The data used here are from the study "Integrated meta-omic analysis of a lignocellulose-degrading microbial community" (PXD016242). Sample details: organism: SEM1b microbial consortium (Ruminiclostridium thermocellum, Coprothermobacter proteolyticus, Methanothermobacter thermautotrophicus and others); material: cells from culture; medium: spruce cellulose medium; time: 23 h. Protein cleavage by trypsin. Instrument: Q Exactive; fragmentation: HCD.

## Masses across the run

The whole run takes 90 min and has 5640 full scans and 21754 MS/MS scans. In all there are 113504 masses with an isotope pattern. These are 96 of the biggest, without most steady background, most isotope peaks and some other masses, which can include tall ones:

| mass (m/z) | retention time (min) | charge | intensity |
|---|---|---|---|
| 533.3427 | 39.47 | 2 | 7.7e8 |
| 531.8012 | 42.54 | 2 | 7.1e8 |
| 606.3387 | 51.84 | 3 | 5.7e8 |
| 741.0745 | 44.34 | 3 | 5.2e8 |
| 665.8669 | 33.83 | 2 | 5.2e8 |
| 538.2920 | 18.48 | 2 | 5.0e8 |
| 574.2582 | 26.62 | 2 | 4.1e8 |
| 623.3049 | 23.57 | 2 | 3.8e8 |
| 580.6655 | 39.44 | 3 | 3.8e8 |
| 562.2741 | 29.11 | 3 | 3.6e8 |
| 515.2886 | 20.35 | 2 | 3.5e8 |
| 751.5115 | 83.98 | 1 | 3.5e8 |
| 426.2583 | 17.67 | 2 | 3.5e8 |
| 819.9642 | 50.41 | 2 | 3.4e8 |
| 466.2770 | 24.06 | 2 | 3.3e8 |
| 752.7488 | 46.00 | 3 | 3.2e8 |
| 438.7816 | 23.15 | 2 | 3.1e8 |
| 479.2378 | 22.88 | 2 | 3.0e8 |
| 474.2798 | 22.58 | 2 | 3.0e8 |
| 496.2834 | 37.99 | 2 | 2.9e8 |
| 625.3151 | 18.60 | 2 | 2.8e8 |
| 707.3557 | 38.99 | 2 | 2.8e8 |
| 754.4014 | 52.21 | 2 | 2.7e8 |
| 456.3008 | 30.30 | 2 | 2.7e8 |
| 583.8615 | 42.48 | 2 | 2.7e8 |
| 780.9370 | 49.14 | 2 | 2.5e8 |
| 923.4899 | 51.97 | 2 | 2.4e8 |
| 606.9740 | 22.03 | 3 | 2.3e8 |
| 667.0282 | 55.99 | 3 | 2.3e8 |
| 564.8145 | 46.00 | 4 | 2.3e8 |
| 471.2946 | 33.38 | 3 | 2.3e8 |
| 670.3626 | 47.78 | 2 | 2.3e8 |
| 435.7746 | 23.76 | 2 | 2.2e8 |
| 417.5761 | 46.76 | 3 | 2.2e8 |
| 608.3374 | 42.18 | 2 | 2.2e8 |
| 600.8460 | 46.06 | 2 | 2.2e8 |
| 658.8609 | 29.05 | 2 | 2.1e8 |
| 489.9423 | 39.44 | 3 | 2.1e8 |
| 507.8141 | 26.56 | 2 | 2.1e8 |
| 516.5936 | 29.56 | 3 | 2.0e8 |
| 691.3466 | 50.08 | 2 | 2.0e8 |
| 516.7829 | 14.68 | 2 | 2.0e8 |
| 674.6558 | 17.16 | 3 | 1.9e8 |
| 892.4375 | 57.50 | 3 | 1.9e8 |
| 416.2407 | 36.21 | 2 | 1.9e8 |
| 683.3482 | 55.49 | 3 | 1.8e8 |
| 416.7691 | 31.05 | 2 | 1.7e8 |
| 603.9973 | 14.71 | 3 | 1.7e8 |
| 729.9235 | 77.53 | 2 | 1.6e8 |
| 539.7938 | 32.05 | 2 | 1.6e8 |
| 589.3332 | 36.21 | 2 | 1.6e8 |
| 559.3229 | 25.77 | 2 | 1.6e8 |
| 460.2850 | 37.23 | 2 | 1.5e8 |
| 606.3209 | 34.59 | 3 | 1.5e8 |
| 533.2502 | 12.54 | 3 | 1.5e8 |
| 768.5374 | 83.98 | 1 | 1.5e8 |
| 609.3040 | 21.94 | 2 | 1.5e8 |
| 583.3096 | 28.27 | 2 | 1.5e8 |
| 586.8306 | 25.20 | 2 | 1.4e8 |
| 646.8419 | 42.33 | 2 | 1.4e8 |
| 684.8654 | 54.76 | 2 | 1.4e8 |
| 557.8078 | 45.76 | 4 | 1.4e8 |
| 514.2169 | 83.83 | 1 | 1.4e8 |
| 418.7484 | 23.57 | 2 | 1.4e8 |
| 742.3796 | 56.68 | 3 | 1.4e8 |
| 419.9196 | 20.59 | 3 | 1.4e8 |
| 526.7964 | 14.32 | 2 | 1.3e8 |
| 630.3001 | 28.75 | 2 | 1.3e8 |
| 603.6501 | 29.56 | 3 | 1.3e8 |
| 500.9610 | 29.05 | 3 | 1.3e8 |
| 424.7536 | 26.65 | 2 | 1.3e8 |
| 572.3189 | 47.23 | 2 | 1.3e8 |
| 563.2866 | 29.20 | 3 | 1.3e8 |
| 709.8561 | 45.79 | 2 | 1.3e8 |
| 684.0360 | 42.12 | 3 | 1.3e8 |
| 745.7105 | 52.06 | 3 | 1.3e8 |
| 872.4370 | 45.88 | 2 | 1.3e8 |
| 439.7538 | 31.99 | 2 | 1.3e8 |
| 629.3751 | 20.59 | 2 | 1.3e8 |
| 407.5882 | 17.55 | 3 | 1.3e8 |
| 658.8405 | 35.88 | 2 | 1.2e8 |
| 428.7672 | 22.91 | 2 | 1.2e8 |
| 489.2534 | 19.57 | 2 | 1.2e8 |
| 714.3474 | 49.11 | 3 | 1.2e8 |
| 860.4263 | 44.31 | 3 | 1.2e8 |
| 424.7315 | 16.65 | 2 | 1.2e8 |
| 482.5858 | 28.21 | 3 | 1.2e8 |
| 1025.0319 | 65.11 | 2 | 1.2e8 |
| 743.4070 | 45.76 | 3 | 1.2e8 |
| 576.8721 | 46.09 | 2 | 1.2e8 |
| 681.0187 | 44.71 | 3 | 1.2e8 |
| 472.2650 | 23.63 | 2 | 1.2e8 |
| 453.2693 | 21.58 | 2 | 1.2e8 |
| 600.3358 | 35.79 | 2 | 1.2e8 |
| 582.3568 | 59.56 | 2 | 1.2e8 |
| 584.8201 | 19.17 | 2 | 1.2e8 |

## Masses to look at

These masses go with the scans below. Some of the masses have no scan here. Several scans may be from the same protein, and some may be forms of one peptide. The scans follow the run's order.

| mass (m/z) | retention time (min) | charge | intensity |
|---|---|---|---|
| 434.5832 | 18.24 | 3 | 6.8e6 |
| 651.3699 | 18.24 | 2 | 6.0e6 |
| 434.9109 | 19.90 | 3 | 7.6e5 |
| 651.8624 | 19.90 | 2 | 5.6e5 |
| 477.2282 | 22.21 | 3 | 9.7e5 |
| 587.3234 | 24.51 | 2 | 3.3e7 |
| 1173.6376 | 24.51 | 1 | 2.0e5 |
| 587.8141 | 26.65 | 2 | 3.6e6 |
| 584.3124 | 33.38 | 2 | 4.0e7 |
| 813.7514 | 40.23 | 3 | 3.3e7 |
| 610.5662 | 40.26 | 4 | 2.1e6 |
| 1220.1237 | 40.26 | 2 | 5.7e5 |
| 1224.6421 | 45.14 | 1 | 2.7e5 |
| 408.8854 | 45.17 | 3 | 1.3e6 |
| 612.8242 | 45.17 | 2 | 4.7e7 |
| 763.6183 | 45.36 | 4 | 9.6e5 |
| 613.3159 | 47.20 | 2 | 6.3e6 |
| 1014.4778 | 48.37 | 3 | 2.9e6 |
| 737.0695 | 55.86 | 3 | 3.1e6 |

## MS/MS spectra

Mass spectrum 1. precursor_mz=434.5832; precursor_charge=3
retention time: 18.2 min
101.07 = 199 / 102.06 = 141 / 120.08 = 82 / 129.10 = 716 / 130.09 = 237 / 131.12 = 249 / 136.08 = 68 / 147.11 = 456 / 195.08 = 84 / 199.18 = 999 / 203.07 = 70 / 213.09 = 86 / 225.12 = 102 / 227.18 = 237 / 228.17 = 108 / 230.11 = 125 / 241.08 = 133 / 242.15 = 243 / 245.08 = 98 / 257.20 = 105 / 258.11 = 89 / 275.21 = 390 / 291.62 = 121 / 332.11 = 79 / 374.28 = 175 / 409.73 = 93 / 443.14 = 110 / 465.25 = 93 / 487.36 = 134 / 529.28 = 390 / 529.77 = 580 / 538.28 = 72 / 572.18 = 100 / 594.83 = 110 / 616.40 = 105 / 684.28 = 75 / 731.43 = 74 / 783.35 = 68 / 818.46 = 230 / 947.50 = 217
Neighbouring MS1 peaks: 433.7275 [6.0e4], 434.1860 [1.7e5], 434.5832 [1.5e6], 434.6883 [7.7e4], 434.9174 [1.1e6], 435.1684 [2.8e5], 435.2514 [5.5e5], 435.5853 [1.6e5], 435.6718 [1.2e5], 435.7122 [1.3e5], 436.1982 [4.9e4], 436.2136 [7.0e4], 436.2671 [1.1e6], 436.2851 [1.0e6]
What each peak is: 147.11 (y1 +K), 275.21 (y2 +K), 374.28 (y3 +V), 487.36 (y4 +L), 616.40 (y5 +E), 731.43 (y6 +D), 818.46 (y7 +S), 409.73 (y7 2+), 947.50 (y8 +E), 538.28 (y9 2+ +Q), 594.83 (y10 2+ +L), 227.18 (b2 +IL), 129.10 (y1-H2O), 130.09 (y1-NH3), 257.20 (y2-H2O), 465.25 (y8-H2O 2+), 529.28 (y9-H2O 2+), 529.77 (y9-NH3 2+), 199.18 (a2), 203.07 (SD internal), 228.17 (VK internal), 230.11 (QE-CO internal), 242.15 (LQ internal), 245.08 (DE internal), 258.11 (QE internal), 332.11 (ESD internal), 101.07 (immonium Q), 102.06 (immonium E)
Peptide call: ILQESDELVKK
Match probability: 0.99
Also possible: none in contention

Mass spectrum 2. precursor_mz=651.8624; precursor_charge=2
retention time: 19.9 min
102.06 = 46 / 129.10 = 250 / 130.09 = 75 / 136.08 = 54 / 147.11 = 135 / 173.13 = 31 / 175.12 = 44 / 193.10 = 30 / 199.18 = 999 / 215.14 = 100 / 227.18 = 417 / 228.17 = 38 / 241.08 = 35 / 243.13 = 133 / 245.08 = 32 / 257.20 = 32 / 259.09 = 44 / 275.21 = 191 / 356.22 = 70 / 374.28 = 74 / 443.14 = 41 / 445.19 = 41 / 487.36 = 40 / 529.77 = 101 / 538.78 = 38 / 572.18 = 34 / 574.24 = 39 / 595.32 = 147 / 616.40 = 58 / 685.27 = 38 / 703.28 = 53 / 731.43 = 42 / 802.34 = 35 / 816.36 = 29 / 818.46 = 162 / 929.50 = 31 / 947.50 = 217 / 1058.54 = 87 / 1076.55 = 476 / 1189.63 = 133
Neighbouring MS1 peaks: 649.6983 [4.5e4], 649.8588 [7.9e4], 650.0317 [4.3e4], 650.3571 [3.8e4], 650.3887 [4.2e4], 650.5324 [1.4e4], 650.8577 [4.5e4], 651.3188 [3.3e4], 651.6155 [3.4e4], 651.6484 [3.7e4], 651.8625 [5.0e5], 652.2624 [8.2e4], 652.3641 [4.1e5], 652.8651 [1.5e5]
Against scan 1, this peptide measures about 0.98 Da heavier. Shared peaks include that scan's y1, y2, y3, y4, y5, y6, y7 and y8. Shifted by that mass, divided by the ion's charge: that scan's y9 2+ to 538.78, y10 2+ to 595.32.
What each peak is: 147.11 (y1 +K), 275.21 (y2 +K), 374.28 (y3 +V), 487.36 (y4 +L), 616.40 (y5 +E), 731.43 (y6 +D), 818.46 (y7 +S), 947.50 (y8 +E), 1076.55 (y9 +Q(deam)), 538.78 (y9 2+), 1189.63 (y10 +L), 595.32 (y10 2+), 227.18 (b2 +IL), 356.22 (b3 +Q(deam)), 816.36 (b7), 129.10 (y1-H2O), 130.09 (y1-NH3), 257.20 (y2-H2O), 929.50 (y8-H2O), 1058.54 (y9-H2O), 529.77 (y9-H2O 2+), 199.18 (a2), 215.14 (LQ(deam)-CO internal), 228.17 (VK internal), 241.08 (Q(deam)E-H2O internal), 243.13 (LQ(deam) internal), 245.08 (DE internal), 259.09 (Q(deam)E internal), 445.19 (SDEL internal), 102.06 (immonium E)
Peptide call: ILQ(deam)ESDELVKK
Match probability: 0.99
Also possible: none in contention

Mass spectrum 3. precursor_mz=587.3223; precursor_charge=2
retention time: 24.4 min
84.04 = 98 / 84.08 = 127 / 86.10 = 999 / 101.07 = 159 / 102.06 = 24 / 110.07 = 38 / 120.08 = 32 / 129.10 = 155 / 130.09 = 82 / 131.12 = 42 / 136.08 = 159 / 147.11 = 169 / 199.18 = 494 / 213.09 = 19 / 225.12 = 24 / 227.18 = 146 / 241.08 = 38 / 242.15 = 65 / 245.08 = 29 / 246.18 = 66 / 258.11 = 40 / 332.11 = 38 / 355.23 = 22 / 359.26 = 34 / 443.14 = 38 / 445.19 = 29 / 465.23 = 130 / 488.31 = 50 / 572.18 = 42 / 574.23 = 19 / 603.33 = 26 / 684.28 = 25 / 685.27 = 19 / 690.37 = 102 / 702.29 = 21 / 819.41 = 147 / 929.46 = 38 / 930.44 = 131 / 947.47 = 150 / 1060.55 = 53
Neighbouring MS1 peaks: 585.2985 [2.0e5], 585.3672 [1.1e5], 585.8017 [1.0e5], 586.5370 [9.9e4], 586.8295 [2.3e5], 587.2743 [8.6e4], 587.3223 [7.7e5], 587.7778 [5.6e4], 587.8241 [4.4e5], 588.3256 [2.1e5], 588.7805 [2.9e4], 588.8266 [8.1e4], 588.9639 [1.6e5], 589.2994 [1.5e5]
Compared with scan 1, this peptide measures about 128.10 Da lighter. Shared peaks include that scan's b2 and y1. Shifted by that mass: that scan's y3 to 246.18 (y2 here), y4 to 359.26 (y3 here), y5 to 488.31 (y4 here), y6 to 603.33 (y5 here), y7 to 690.37 (y6 here).
What each peak is: 147.11 (y1 +K), 246.18 (y2 +V), 359.26 (y3 +L), 488.31 (y4 +E), 603.33 (y5 +D), 690.37 (y6 +S), 819.41 (y7 +E), 947.47 (y8 +Q), 1060.55 (y9 +L), 227.18 (b2 +IL), 355.23 (b3 +Q), 129.10 (y1-H2O), 130.09 (y1-NH3), 929.46 (y8-H2O), 930.44 (y8-NH3), 465.23 (y8-H2O 2+), 199.18 (a2), 242.15 (LQ internal), 245.08 (DE internal), 258.11 (QE internal), 332.11 (ESD internal), 445.19 (SDEL internal), 84.04 (immonium E-H2O), 84.08 (immonium K-NH3), 86.10 (immonium L/I), 101.07 (immonium Q), 102.06 (immonium E)
Peptide call: ILQESDELVK
Match probability: 0.99
Also possible: none in contention

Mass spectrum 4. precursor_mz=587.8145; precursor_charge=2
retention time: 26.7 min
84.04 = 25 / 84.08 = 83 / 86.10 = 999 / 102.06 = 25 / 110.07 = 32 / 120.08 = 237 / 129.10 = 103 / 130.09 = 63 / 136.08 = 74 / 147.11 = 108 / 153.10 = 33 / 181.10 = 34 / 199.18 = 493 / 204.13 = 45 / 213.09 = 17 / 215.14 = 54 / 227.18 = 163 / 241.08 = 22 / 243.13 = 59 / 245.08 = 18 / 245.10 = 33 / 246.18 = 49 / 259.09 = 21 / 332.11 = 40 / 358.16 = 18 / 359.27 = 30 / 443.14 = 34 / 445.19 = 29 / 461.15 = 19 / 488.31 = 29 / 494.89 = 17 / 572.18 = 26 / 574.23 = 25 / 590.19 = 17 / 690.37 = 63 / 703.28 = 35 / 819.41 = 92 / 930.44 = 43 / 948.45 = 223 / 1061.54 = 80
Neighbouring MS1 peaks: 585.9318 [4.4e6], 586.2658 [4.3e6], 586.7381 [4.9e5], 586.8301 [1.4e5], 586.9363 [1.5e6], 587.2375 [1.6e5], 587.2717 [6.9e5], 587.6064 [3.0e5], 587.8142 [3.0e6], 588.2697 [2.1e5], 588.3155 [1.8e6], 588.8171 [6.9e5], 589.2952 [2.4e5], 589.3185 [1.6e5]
Relative to scan 3, the neutral mass is about 0.98 Da heavier. Recurring here: scan 3's b2, y1, y2, y3, y4, y6 and y7. Shifted by that mass: scan 3's y8 to 948.45, y9 to 1061.54.
What each peak is: 147.11 (y1 +K), 246.18 (y2 +V), 359.27 (y3 +L), 488.31 (y4 +E), 690.37 (y6 +SD), 819.41 (y7 +E), 948.45 (y8 +Q(deam)), 1061.54 (y9 +L), 227.18 (b2 +IL), 129.10 (y1-H2O), 130.09 (y1-NH3), 930.44 (y8-H2O), 199.18 (a2), 215.14 (LQ(deam)-CO internal), 241.08 (Q(deam)E-H2O internal), 243.13 (LQ(deam) internal), 245.08 (DE internal), 259.09 (Q(deam)E internal), 332.11 (ESD internal), 358.16 (DEL internal), 445.19 (SDEL internal), 461.15 (Q(deam)ESD internal), 84.04 (immonium E-H2O), 84.08 (immonium K-NH3), 86.10 (immonium L/I), 102.06 (immonium E)
Peptide call: ILQ(deam)ESDELVK
Match probability: 0.99
Also possible: none in contention

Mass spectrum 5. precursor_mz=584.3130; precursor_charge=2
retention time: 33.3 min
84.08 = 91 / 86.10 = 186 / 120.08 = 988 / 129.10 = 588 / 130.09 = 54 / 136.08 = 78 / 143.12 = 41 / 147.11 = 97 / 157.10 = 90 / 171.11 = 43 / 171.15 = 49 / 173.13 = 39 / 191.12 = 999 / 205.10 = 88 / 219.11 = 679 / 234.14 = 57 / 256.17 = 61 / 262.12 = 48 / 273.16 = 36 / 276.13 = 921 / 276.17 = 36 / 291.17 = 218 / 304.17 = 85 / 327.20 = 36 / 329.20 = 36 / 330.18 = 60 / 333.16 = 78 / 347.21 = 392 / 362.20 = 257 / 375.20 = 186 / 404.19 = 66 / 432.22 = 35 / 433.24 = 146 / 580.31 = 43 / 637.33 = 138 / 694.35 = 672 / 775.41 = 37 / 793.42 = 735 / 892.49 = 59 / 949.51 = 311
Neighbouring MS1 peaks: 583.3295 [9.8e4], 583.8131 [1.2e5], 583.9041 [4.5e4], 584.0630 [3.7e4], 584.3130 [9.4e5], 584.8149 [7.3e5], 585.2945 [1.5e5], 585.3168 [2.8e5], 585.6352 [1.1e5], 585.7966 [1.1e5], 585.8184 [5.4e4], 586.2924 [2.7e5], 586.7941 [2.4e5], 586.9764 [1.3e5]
What each peak is: 147.11 (y1 +K), 234.14 (y2 +S), 291.17 (y3 +G), 362.20 (y4 +A), 433.24 (y5 +A), 580.31 (y6 +F), 637.33 (y7 +G), 694.35 (y8 +G), 793.42 (y9 +V), 892.49 (y10 +V), 949.51 (y11 +G), 219.11 (b2 +AF), 276.13 (b3 +G), 375.20 (b4 +V), 129.10 (y1-H2O), 130.09 (y1-NH3), 273.16 (y3-H2O), 775.41 (y9-H2O), 191.12 (a2), 347.21 (a4), 157.10 (GV internal), 205.10 (FG internal), 256.17 (GVV internal), 262.12 (GGF internal), 304.17 (FGV internal), 333.16 (GGFA internal), 84.08 (immonium K-NH3), 120.08 (immonium F)
Peptide call: AFGVVGGFAAGSK
Match probability: 0.99
Also possible: none in contention

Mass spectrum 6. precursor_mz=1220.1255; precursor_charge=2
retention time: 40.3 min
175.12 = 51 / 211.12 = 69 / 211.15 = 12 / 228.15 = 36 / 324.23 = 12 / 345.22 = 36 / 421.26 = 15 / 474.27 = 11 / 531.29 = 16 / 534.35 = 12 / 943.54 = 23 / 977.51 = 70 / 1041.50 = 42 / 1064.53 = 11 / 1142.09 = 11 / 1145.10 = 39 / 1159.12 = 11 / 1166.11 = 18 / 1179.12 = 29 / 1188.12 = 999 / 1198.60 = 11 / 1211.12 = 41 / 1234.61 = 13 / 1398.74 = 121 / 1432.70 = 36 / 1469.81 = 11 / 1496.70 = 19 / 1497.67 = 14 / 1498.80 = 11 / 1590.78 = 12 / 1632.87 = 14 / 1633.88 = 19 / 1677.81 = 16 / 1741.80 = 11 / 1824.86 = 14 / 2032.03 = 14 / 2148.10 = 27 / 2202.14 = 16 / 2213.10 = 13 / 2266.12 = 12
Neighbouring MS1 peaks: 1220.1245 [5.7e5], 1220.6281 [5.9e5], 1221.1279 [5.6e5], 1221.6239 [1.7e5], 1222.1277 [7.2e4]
What each peak is: 175.12 (y1 +R), 345.22 (y3 +AV), 474.27 (y4 +E), 1041.50 (y9), 1496.70 (y14), 1741.80 (y17 +SSA), 228.15 (b2 +AR), 943.54 (b9), 1398.74 (b14), 977.51 (y9-CH4SO), 1234.61 (y12-CH4SO), 1432.70 (y14-CH4SO), 1590.78 (y16-CH4SO), 1677.81 (y17-CH4SO), 2148.10 (y21-CH4SO), 211.12 (b2-NH3), 421.26 (b4-NH3), 534.35 (b5-NH3), 1188.12 (p-CH4SO 2+), 1211.12 (p-H2O 2+), 324.23 (PLL internal)
Peptide call: ARPLLFSSAPTAADVYASM(ox)EAVR
Match probability: 0.90
Also possible: none in contention

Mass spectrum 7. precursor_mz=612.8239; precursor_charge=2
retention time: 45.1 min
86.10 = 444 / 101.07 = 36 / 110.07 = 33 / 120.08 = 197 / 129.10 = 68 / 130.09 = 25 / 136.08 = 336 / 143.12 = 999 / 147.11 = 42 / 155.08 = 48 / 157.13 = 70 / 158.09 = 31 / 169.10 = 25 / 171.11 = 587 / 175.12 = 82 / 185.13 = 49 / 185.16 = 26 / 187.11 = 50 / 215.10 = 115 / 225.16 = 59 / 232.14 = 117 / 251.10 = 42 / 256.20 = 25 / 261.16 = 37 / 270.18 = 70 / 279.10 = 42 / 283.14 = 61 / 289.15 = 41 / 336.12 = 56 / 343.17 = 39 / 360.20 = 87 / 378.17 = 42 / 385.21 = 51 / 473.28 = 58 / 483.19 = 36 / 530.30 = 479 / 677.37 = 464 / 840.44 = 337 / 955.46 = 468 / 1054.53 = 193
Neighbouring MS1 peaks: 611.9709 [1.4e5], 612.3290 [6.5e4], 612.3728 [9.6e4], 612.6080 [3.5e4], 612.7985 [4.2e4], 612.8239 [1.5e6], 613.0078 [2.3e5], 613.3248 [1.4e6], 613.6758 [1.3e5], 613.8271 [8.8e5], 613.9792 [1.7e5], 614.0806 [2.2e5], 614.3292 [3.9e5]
What each peak is: 175.12 (y1 +R), 232.14 (y2 +G), 360.20 (y3 +Q), 473.28 (y4 +L), 530.30 (y5 +G), 677.37 (y6 +F), 840.44 (y7 +Y), 955.46 (y8 +D), 1054.53 (y9 +V), 171.11 (b2 +GI), 270.18 (b3 +V), 385.21 (b4 +D), 158.09 (y1-NH3), 343.17 (y3-NH3), 143.12 (a2), 187.11 (VD-CO internal), 215.10 (VD internal), 251.10 (DY-CO internal), 279.10 (DY internal), 378.17 (VDY internal), 483.19 (DYFG internal), 86.10 (immonium L/I), 101.07 (immonium Q), 120.08 (immonium F), 136.08 (immonium Y)
Peptide call: GIVDYFGLQGR
Match probability: 0.99
Also possible: none in contention

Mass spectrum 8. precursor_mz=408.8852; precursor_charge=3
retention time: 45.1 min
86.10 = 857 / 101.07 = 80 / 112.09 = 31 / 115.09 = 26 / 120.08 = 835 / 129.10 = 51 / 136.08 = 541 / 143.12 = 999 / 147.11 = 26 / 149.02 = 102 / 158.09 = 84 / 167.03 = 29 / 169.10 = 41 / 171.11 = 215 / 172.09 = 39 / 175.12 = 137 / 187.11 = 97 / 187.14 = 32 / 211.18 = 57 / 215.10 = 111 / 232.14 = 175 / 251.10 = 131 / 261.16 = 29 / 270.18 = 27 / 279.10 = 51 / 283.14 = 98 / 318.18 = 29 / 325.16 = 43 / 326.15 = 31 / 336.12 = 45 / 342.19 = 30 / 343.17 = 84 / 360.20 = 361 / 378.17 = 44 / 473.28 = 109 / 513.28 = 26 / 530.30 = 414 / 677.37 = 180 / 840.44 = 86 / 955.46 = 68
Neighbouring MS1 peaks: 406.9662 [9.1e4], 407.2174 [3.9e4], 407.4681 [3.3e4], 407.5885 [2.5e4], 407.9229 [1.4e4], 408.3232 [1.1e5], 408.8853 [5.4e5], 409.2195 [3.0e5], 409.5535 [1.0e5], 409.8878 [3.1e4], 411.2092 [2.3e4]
Same neutral mass as scan 7, in a different charge state and at about the same time. The peaks in common include that scan's y1, y2, y3, y4, y5, y6, y7 and y8.
What each peak is: 175.12 (y1 +R), 232.14 (y2 +G), 360.20 (y3 +Q), 473.28 (y4 +L), 530.30 (y5 +G), 677.37 (y6 +F), 840.44 (y7 +Y), 955.46 (y8 +D), 171.11 (b2 +GI), 270.18 (b3 +V), 158.09 (y1-NH3), 342.19 (y3-H2O), 343.17 (y3-NH3), 172.09 (y3-NH3 2+), 513.28 (y5-NH3), 143.12 (a2), 187.11 (VD-CO internal), 215.10 (VD internal), 251.10 (DY-CO internal), 279.10 (DY internal), 318.18 (FGL internal), 378.17 (VDY internal), 86.10 (immonium L/I), 101.07 (immonium Q), 112.09 (immonium R-NH3), 120.08 (immonium F), 136.08 (immonium Y)
Peptide call: GIVDYFGLQGR
Match probability: 0.99
Also possible: none in contention

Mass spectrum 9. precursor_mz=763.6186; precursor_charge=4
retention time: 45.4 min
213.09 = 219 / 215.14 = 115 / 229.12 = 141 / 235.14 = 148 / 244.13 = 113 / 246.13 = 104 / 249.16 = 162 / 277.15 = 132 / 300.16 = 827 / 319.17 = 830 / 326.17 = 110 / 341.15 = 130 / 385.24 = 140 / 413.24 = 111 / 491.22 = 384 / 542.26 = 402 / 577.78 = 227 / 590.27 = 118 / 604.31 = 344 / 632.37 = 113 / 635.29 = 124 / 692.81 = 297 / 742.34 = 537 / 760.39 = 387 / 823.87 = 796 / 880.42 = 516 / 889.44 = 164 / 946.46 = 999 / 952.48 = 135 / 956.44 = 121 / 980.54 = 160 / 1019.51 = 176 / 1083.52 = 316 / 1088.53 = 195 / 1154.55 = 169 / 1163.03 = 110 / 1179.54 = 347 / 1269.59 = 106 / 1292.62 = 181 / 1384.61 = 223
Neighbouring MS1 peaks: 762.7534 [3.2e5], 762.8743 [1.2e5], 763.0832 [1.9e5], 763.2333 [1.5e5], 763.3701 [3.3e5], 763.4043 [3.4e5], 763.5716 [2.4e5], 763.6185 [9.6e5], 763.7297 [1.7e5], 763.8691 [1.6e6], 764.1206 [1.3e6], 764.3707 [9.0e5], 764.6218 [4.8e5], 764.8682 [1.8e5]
What each peak is: 319.17 (y3 +SGR), 491.22 (y5 +GD), 604.31 (y6 +L), 760.39 (y8 +GV), 889.44 (y9 +E), 946.46 (y10 +G), 1083.52 (y11 +H), 542.26 (y11 2+), 1154.55 (y12 +A), 577.78 (y12 2+), 1269.59 (y13 +D), 635.29 (y13 2+), 1384.61 (y14 +D), 692.81 (y14 2+), 742.34 (y15 2+ +V), 823.87 (y16 2+ +Y), 880.42 (y17 2+ +L), 1163.03 (y21 2+), 956.44 (y26 3+), 300.16 (b3 +LAD), 413.24 (b4 +L), 1019.51 (b9), 1179.54 (b10 +C(cam)), 590.27 (b10 2+), 1292.62 (b11 +I), 385.24 (a4), 229.12 (DL internal), 244.13 (DK internal), 249.16 (LY-CO internal), 277.15 (LY internal)
Peptide call: LADLADKYQ(deam)C(cam)ILYVDDAHGEGVLGDSGR
Match probability: 0.95
Also possible: none in contention

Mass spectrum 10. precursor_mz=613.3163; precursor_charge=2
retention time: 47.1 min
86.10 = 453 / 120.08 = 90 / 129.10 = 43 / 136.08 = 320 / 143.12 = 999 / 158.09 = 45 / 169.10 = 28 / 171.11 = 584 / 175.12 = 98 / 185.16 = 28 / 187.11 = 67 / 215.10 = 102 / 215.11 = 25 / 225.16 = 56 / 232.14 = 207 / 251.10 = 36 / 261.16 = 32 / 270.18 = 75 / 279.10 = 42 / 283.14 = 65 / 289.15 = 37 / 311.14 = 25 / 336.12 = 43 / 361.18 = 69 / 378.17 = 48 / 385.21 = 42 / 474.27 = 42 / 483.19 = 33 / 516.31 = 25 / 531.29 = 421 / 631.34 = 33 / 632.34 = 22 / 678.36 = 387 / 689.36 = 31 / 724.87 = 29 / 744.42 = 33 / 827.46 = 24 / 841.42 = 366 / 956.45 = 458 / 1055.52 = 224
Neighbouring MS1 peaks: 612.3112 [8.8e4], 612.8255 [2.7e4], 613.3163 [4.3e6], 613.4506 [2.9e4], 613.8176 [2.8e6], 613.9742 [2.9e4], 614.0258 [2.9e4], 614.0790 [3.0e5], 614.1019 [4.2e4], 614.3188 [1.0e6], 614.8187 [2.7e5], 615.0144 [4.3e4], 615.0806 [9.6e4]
Relative to scan 8, the neutral mass is about 0.98 Da heavier. Recurring here: that scan's b2, b3, y1 and y2. Shifted by that mass: scan 8's y3 to 361.18, y4 to 474.27, y5 to 531.29, y6 to 678.36, y7 to 841.42.
What each peak is: 175.12 (y1 +R), 232.14 (y2 +G), 361.18 (y3 +Q(deam)), 474.27 (y4 +L), 531.29 (y5 +G), 678.36 (y6 +F), 841.42 (y7 +Y), 956.45 (y8 +D), 1055.52 (y9 +V), 171.11 (b2 +GI), 270.18 (b3 +V), 385.21 (b4 +D), 158.09 (y1-NH3), 215.11 (y2-NH3), 143.12 (a2), 187.11 (VD-CO internal), 215.10 (VD internal), 251.10 (DY-CO internal), 279.10 (DY internal), 283.14 (YF-CO internal), 311.14 (YF internal), 378.17 (VDY internal), 483.19 (DYFG internal), 86.10 (immonium L/I), 120.08 (immonium F), 136.08 (immonium Y)
Peptide call: GIVDYFGLQ(deam)GR
Match probability: 0.99
Also possible: none in contention

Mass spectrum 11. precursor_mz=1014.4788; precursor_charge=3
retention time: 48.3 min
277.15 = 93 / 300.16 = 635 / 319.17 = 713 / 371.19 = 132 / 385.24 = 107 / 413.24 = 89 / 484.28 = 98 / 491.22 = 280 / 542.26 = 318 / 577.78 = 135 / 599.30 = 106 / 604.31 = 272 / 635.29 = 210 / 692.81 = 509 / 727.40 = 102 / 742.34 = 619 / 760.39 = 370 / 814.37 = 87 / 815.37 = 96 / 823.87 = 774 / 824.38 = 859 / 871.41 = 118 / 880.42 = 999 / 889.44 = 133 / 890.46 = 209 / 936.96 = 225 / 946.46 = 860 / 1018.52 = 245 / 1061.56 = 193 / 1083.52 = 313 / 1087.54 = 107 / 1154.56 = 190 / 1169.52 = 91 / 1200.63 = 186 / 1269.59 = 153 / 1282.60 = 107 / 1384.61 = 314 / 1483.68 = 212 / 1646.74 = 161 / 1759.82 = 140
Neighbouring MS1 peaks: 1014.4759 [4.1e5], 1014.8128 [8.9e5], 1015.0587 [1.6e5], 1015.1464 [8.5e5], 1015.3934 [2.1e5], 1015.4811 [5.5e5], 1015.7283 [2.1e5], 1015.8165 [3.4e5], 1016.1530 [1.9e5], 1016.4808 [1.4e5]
Relative to scan 9, this peptide measures about 10.03 Da lighter. The peaks in common include scan 9's y12 2+, y13, y13 2+, y14, y14 2+, y15 2+, y16 2+ and y17 2+. Moved by the same mass: that scan's b10 to 1169.52, b11 to 1282.60.
What each peak is: 319.17 (y3 +SGR), 491.22 (y5 +GD), 604.31 (y6 +L), 760.39 (y8 +GV), 889.44 (y9 +E), 946.46 (y10 +G), 1083.52 (y11 +H), 542.26 (y11 2+), 1154.56 (y12 +A), 577.78 (y12 2+), 1269.59 (y13 +D), 635.29 (y13 2+), 1384.61 (y14 +D), 692.81 (y14 2+), 1483.68 (y15 +V), 742.34 (y15 2+), 1646.74 (y16 +Y), 823.87 (y16 2+), 1759.82 (y17 +L), 880.42 (y17 2+), 936.96 (y18 2+ +I), 300.16 (b3 +LAD), 413.24 (b4 +L), 484.28 (b5 +A), 599.30 (b6 +D), 727.40 (b7 +K), 890.46 (b8 +Y), 1018.52 (b9 +Q), 1169.52 (b10 +C(triox)), 1282.60 (b11 +I), 385.24 (a4), 277.15 (LY internal), 371.19 (ADLA internal), 824.38 (y16 2+ M+1)
Peptide call: LADLADKYQC(triox)ILYVDDAHGEGVLGDSGR
Match probability: 0.90
Also possible: none in contention

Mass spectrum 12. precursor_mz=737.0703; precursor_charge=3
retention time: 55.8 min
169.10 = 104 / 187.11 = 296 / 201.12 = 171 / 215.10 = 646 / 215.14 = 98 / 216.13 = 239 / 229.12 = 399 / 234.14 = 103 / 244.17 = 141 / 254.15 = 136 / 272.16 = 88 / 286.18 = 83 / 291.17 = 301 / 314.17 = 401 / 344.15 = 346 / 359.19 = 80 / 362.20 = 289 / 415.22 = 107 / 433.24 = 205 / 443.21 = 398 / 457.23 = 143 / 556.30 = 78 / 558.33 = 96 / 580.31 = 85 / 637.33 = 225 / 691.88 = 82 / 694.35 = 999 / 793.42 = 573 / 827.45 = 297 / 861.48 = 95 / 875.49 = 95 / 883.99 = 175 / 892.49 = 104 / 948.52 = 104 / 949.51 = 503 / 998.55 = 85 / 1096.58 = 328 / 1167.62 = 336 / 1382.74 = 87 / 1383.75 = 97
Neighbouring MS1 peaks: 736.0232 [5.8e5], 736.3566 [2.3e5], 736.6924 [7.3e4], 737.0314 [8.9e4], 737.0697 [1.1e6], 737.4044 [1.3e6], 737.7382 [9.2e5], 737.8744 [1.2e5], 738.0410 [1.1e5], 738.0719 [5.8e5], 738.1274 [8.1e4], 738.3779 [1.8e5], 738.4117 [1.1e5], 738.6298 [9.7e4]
Relative to scan 5, the neutral mass is about 1041.58 Da heavier. Shared peaks include that scan's y4, y5, y6, y7, y8, y9, y10 and y11.
What each peak is: 234.14 (y2 +SK), 291.17 (y3 +G), 362.20 (y4 +A), 433.24 (y5 +A), 580.31 (y6 +F), 637.33 (y7 +G), 694.35 (y8 +G), 793.42 (y9 +V), 892.49 (y10 +V), 949.51 (y11 +G), 1096.58 (y12 +F), 1167.62 (y13 +A), 1382.74 (y15 +SK), 691.88 (y15 2+), 883.99 (y19 2+), 948.52 (y20 2+ +E), 215.10 (b2 +VD), 314.17 (b3 +V), 443.21 (b4 +E), 556.30 (b5 +I), 827.45 (b8 +GTL), 216.13 (y2-H2O), 187.11 (a2), 286.18 (a3), 415.22 (a4), 201.12 (LS internal), 215.14 (TL internal), 229.12 (VE internal), 254.15 (IGT-H2O internal), 272.16 (IGT internal), 344.15 (DVE internal), 359.19 (GTLS internal), 457.23 (DVEI internal), 1383.75 (y15 M+1)
Peptide call: VDVEIGTLSKAFGVVGGFAAGSK
Match probability: 0.99
Also possible: none in contention

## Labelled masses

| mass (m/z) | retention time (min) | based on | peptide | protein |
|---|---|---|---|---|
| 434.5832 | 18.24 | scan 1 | ILQESDELVKK | COPRO5265_1289 |
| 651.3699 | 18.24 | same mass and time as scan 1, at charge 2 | ILQESDELVKK | COPRO5265_1289 |
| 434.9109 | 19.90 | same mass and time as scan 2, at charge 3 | ILQ(deam)ESDELVKK | COPRO5265_1289 |
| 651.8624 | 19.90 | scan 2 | ILQ(deam)ESDELVKK | COPRO5265_1289 |
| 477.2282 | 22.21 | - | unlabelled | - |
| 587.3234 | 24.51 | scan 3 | ILQESDELVK | COPRO5265_1289 |
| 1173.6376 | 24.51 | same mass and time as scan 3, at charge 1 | ILQESDELVK | COPRO5265_1289 |
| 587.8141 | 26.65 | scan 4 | ILQ(deam)ESDELVK | COPRO5265_1289 |
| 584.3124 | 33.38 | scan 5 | AFGVVGGFAAGSK | COPRO5265_1289 |
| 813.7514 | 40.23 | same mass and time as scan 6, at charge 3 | ARPLLFSSAPTAADVYASM(ox)EAVR | COPRO5265_1289 |
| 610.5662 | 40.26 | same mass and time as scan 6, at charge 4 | ARPLLFSSAPTAADVYASM(ox)EAVR | COPRO5265_1289 |
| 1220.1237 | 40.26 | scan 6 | ARPLLFSSAPTAADVYASM(ox)EAVR | COPRO5265_1289 |
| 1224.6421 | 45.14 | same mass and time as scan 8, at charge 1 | GIVDYFGLQGR | COPRO5265_1289 |
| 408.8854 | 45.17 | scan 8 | GIVDYFGLQGR | COPRO5265_1289 |
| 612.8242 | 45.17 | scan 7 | GIVDYFGLQGR | COPRO5265_1289 |
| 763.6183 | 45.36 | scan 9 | LADLADKYQ(deam)C(cam)ILYVDDAHGEGVLGDSGR | COPRO5265_1289 |
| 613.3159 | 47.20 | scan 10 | GIVDYFGLQ(deam)GR | COPRO5265_1289 |
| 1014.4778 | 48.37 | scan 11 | LADLADKYQC(triox)ILYVDDAHGEGVLGDSGR | COPRO5265_1289 |
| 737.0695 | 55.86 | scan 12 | VDVEIGTLSKAFGVVGGFAAGSK | COPRO5265_1289 |

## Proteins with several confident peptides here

- Scans 1, 2, 3, 4, 5, 6, 7, 8, 9, 10, 11 and 12: 7 peptides of 8-amino-7-oxononanoate synthase (COPRO5265_1289, B5Y9Z4, Coprothermobacter proteolyticus). These scans cover residues 191-252 and 262-295 of its 393 residues.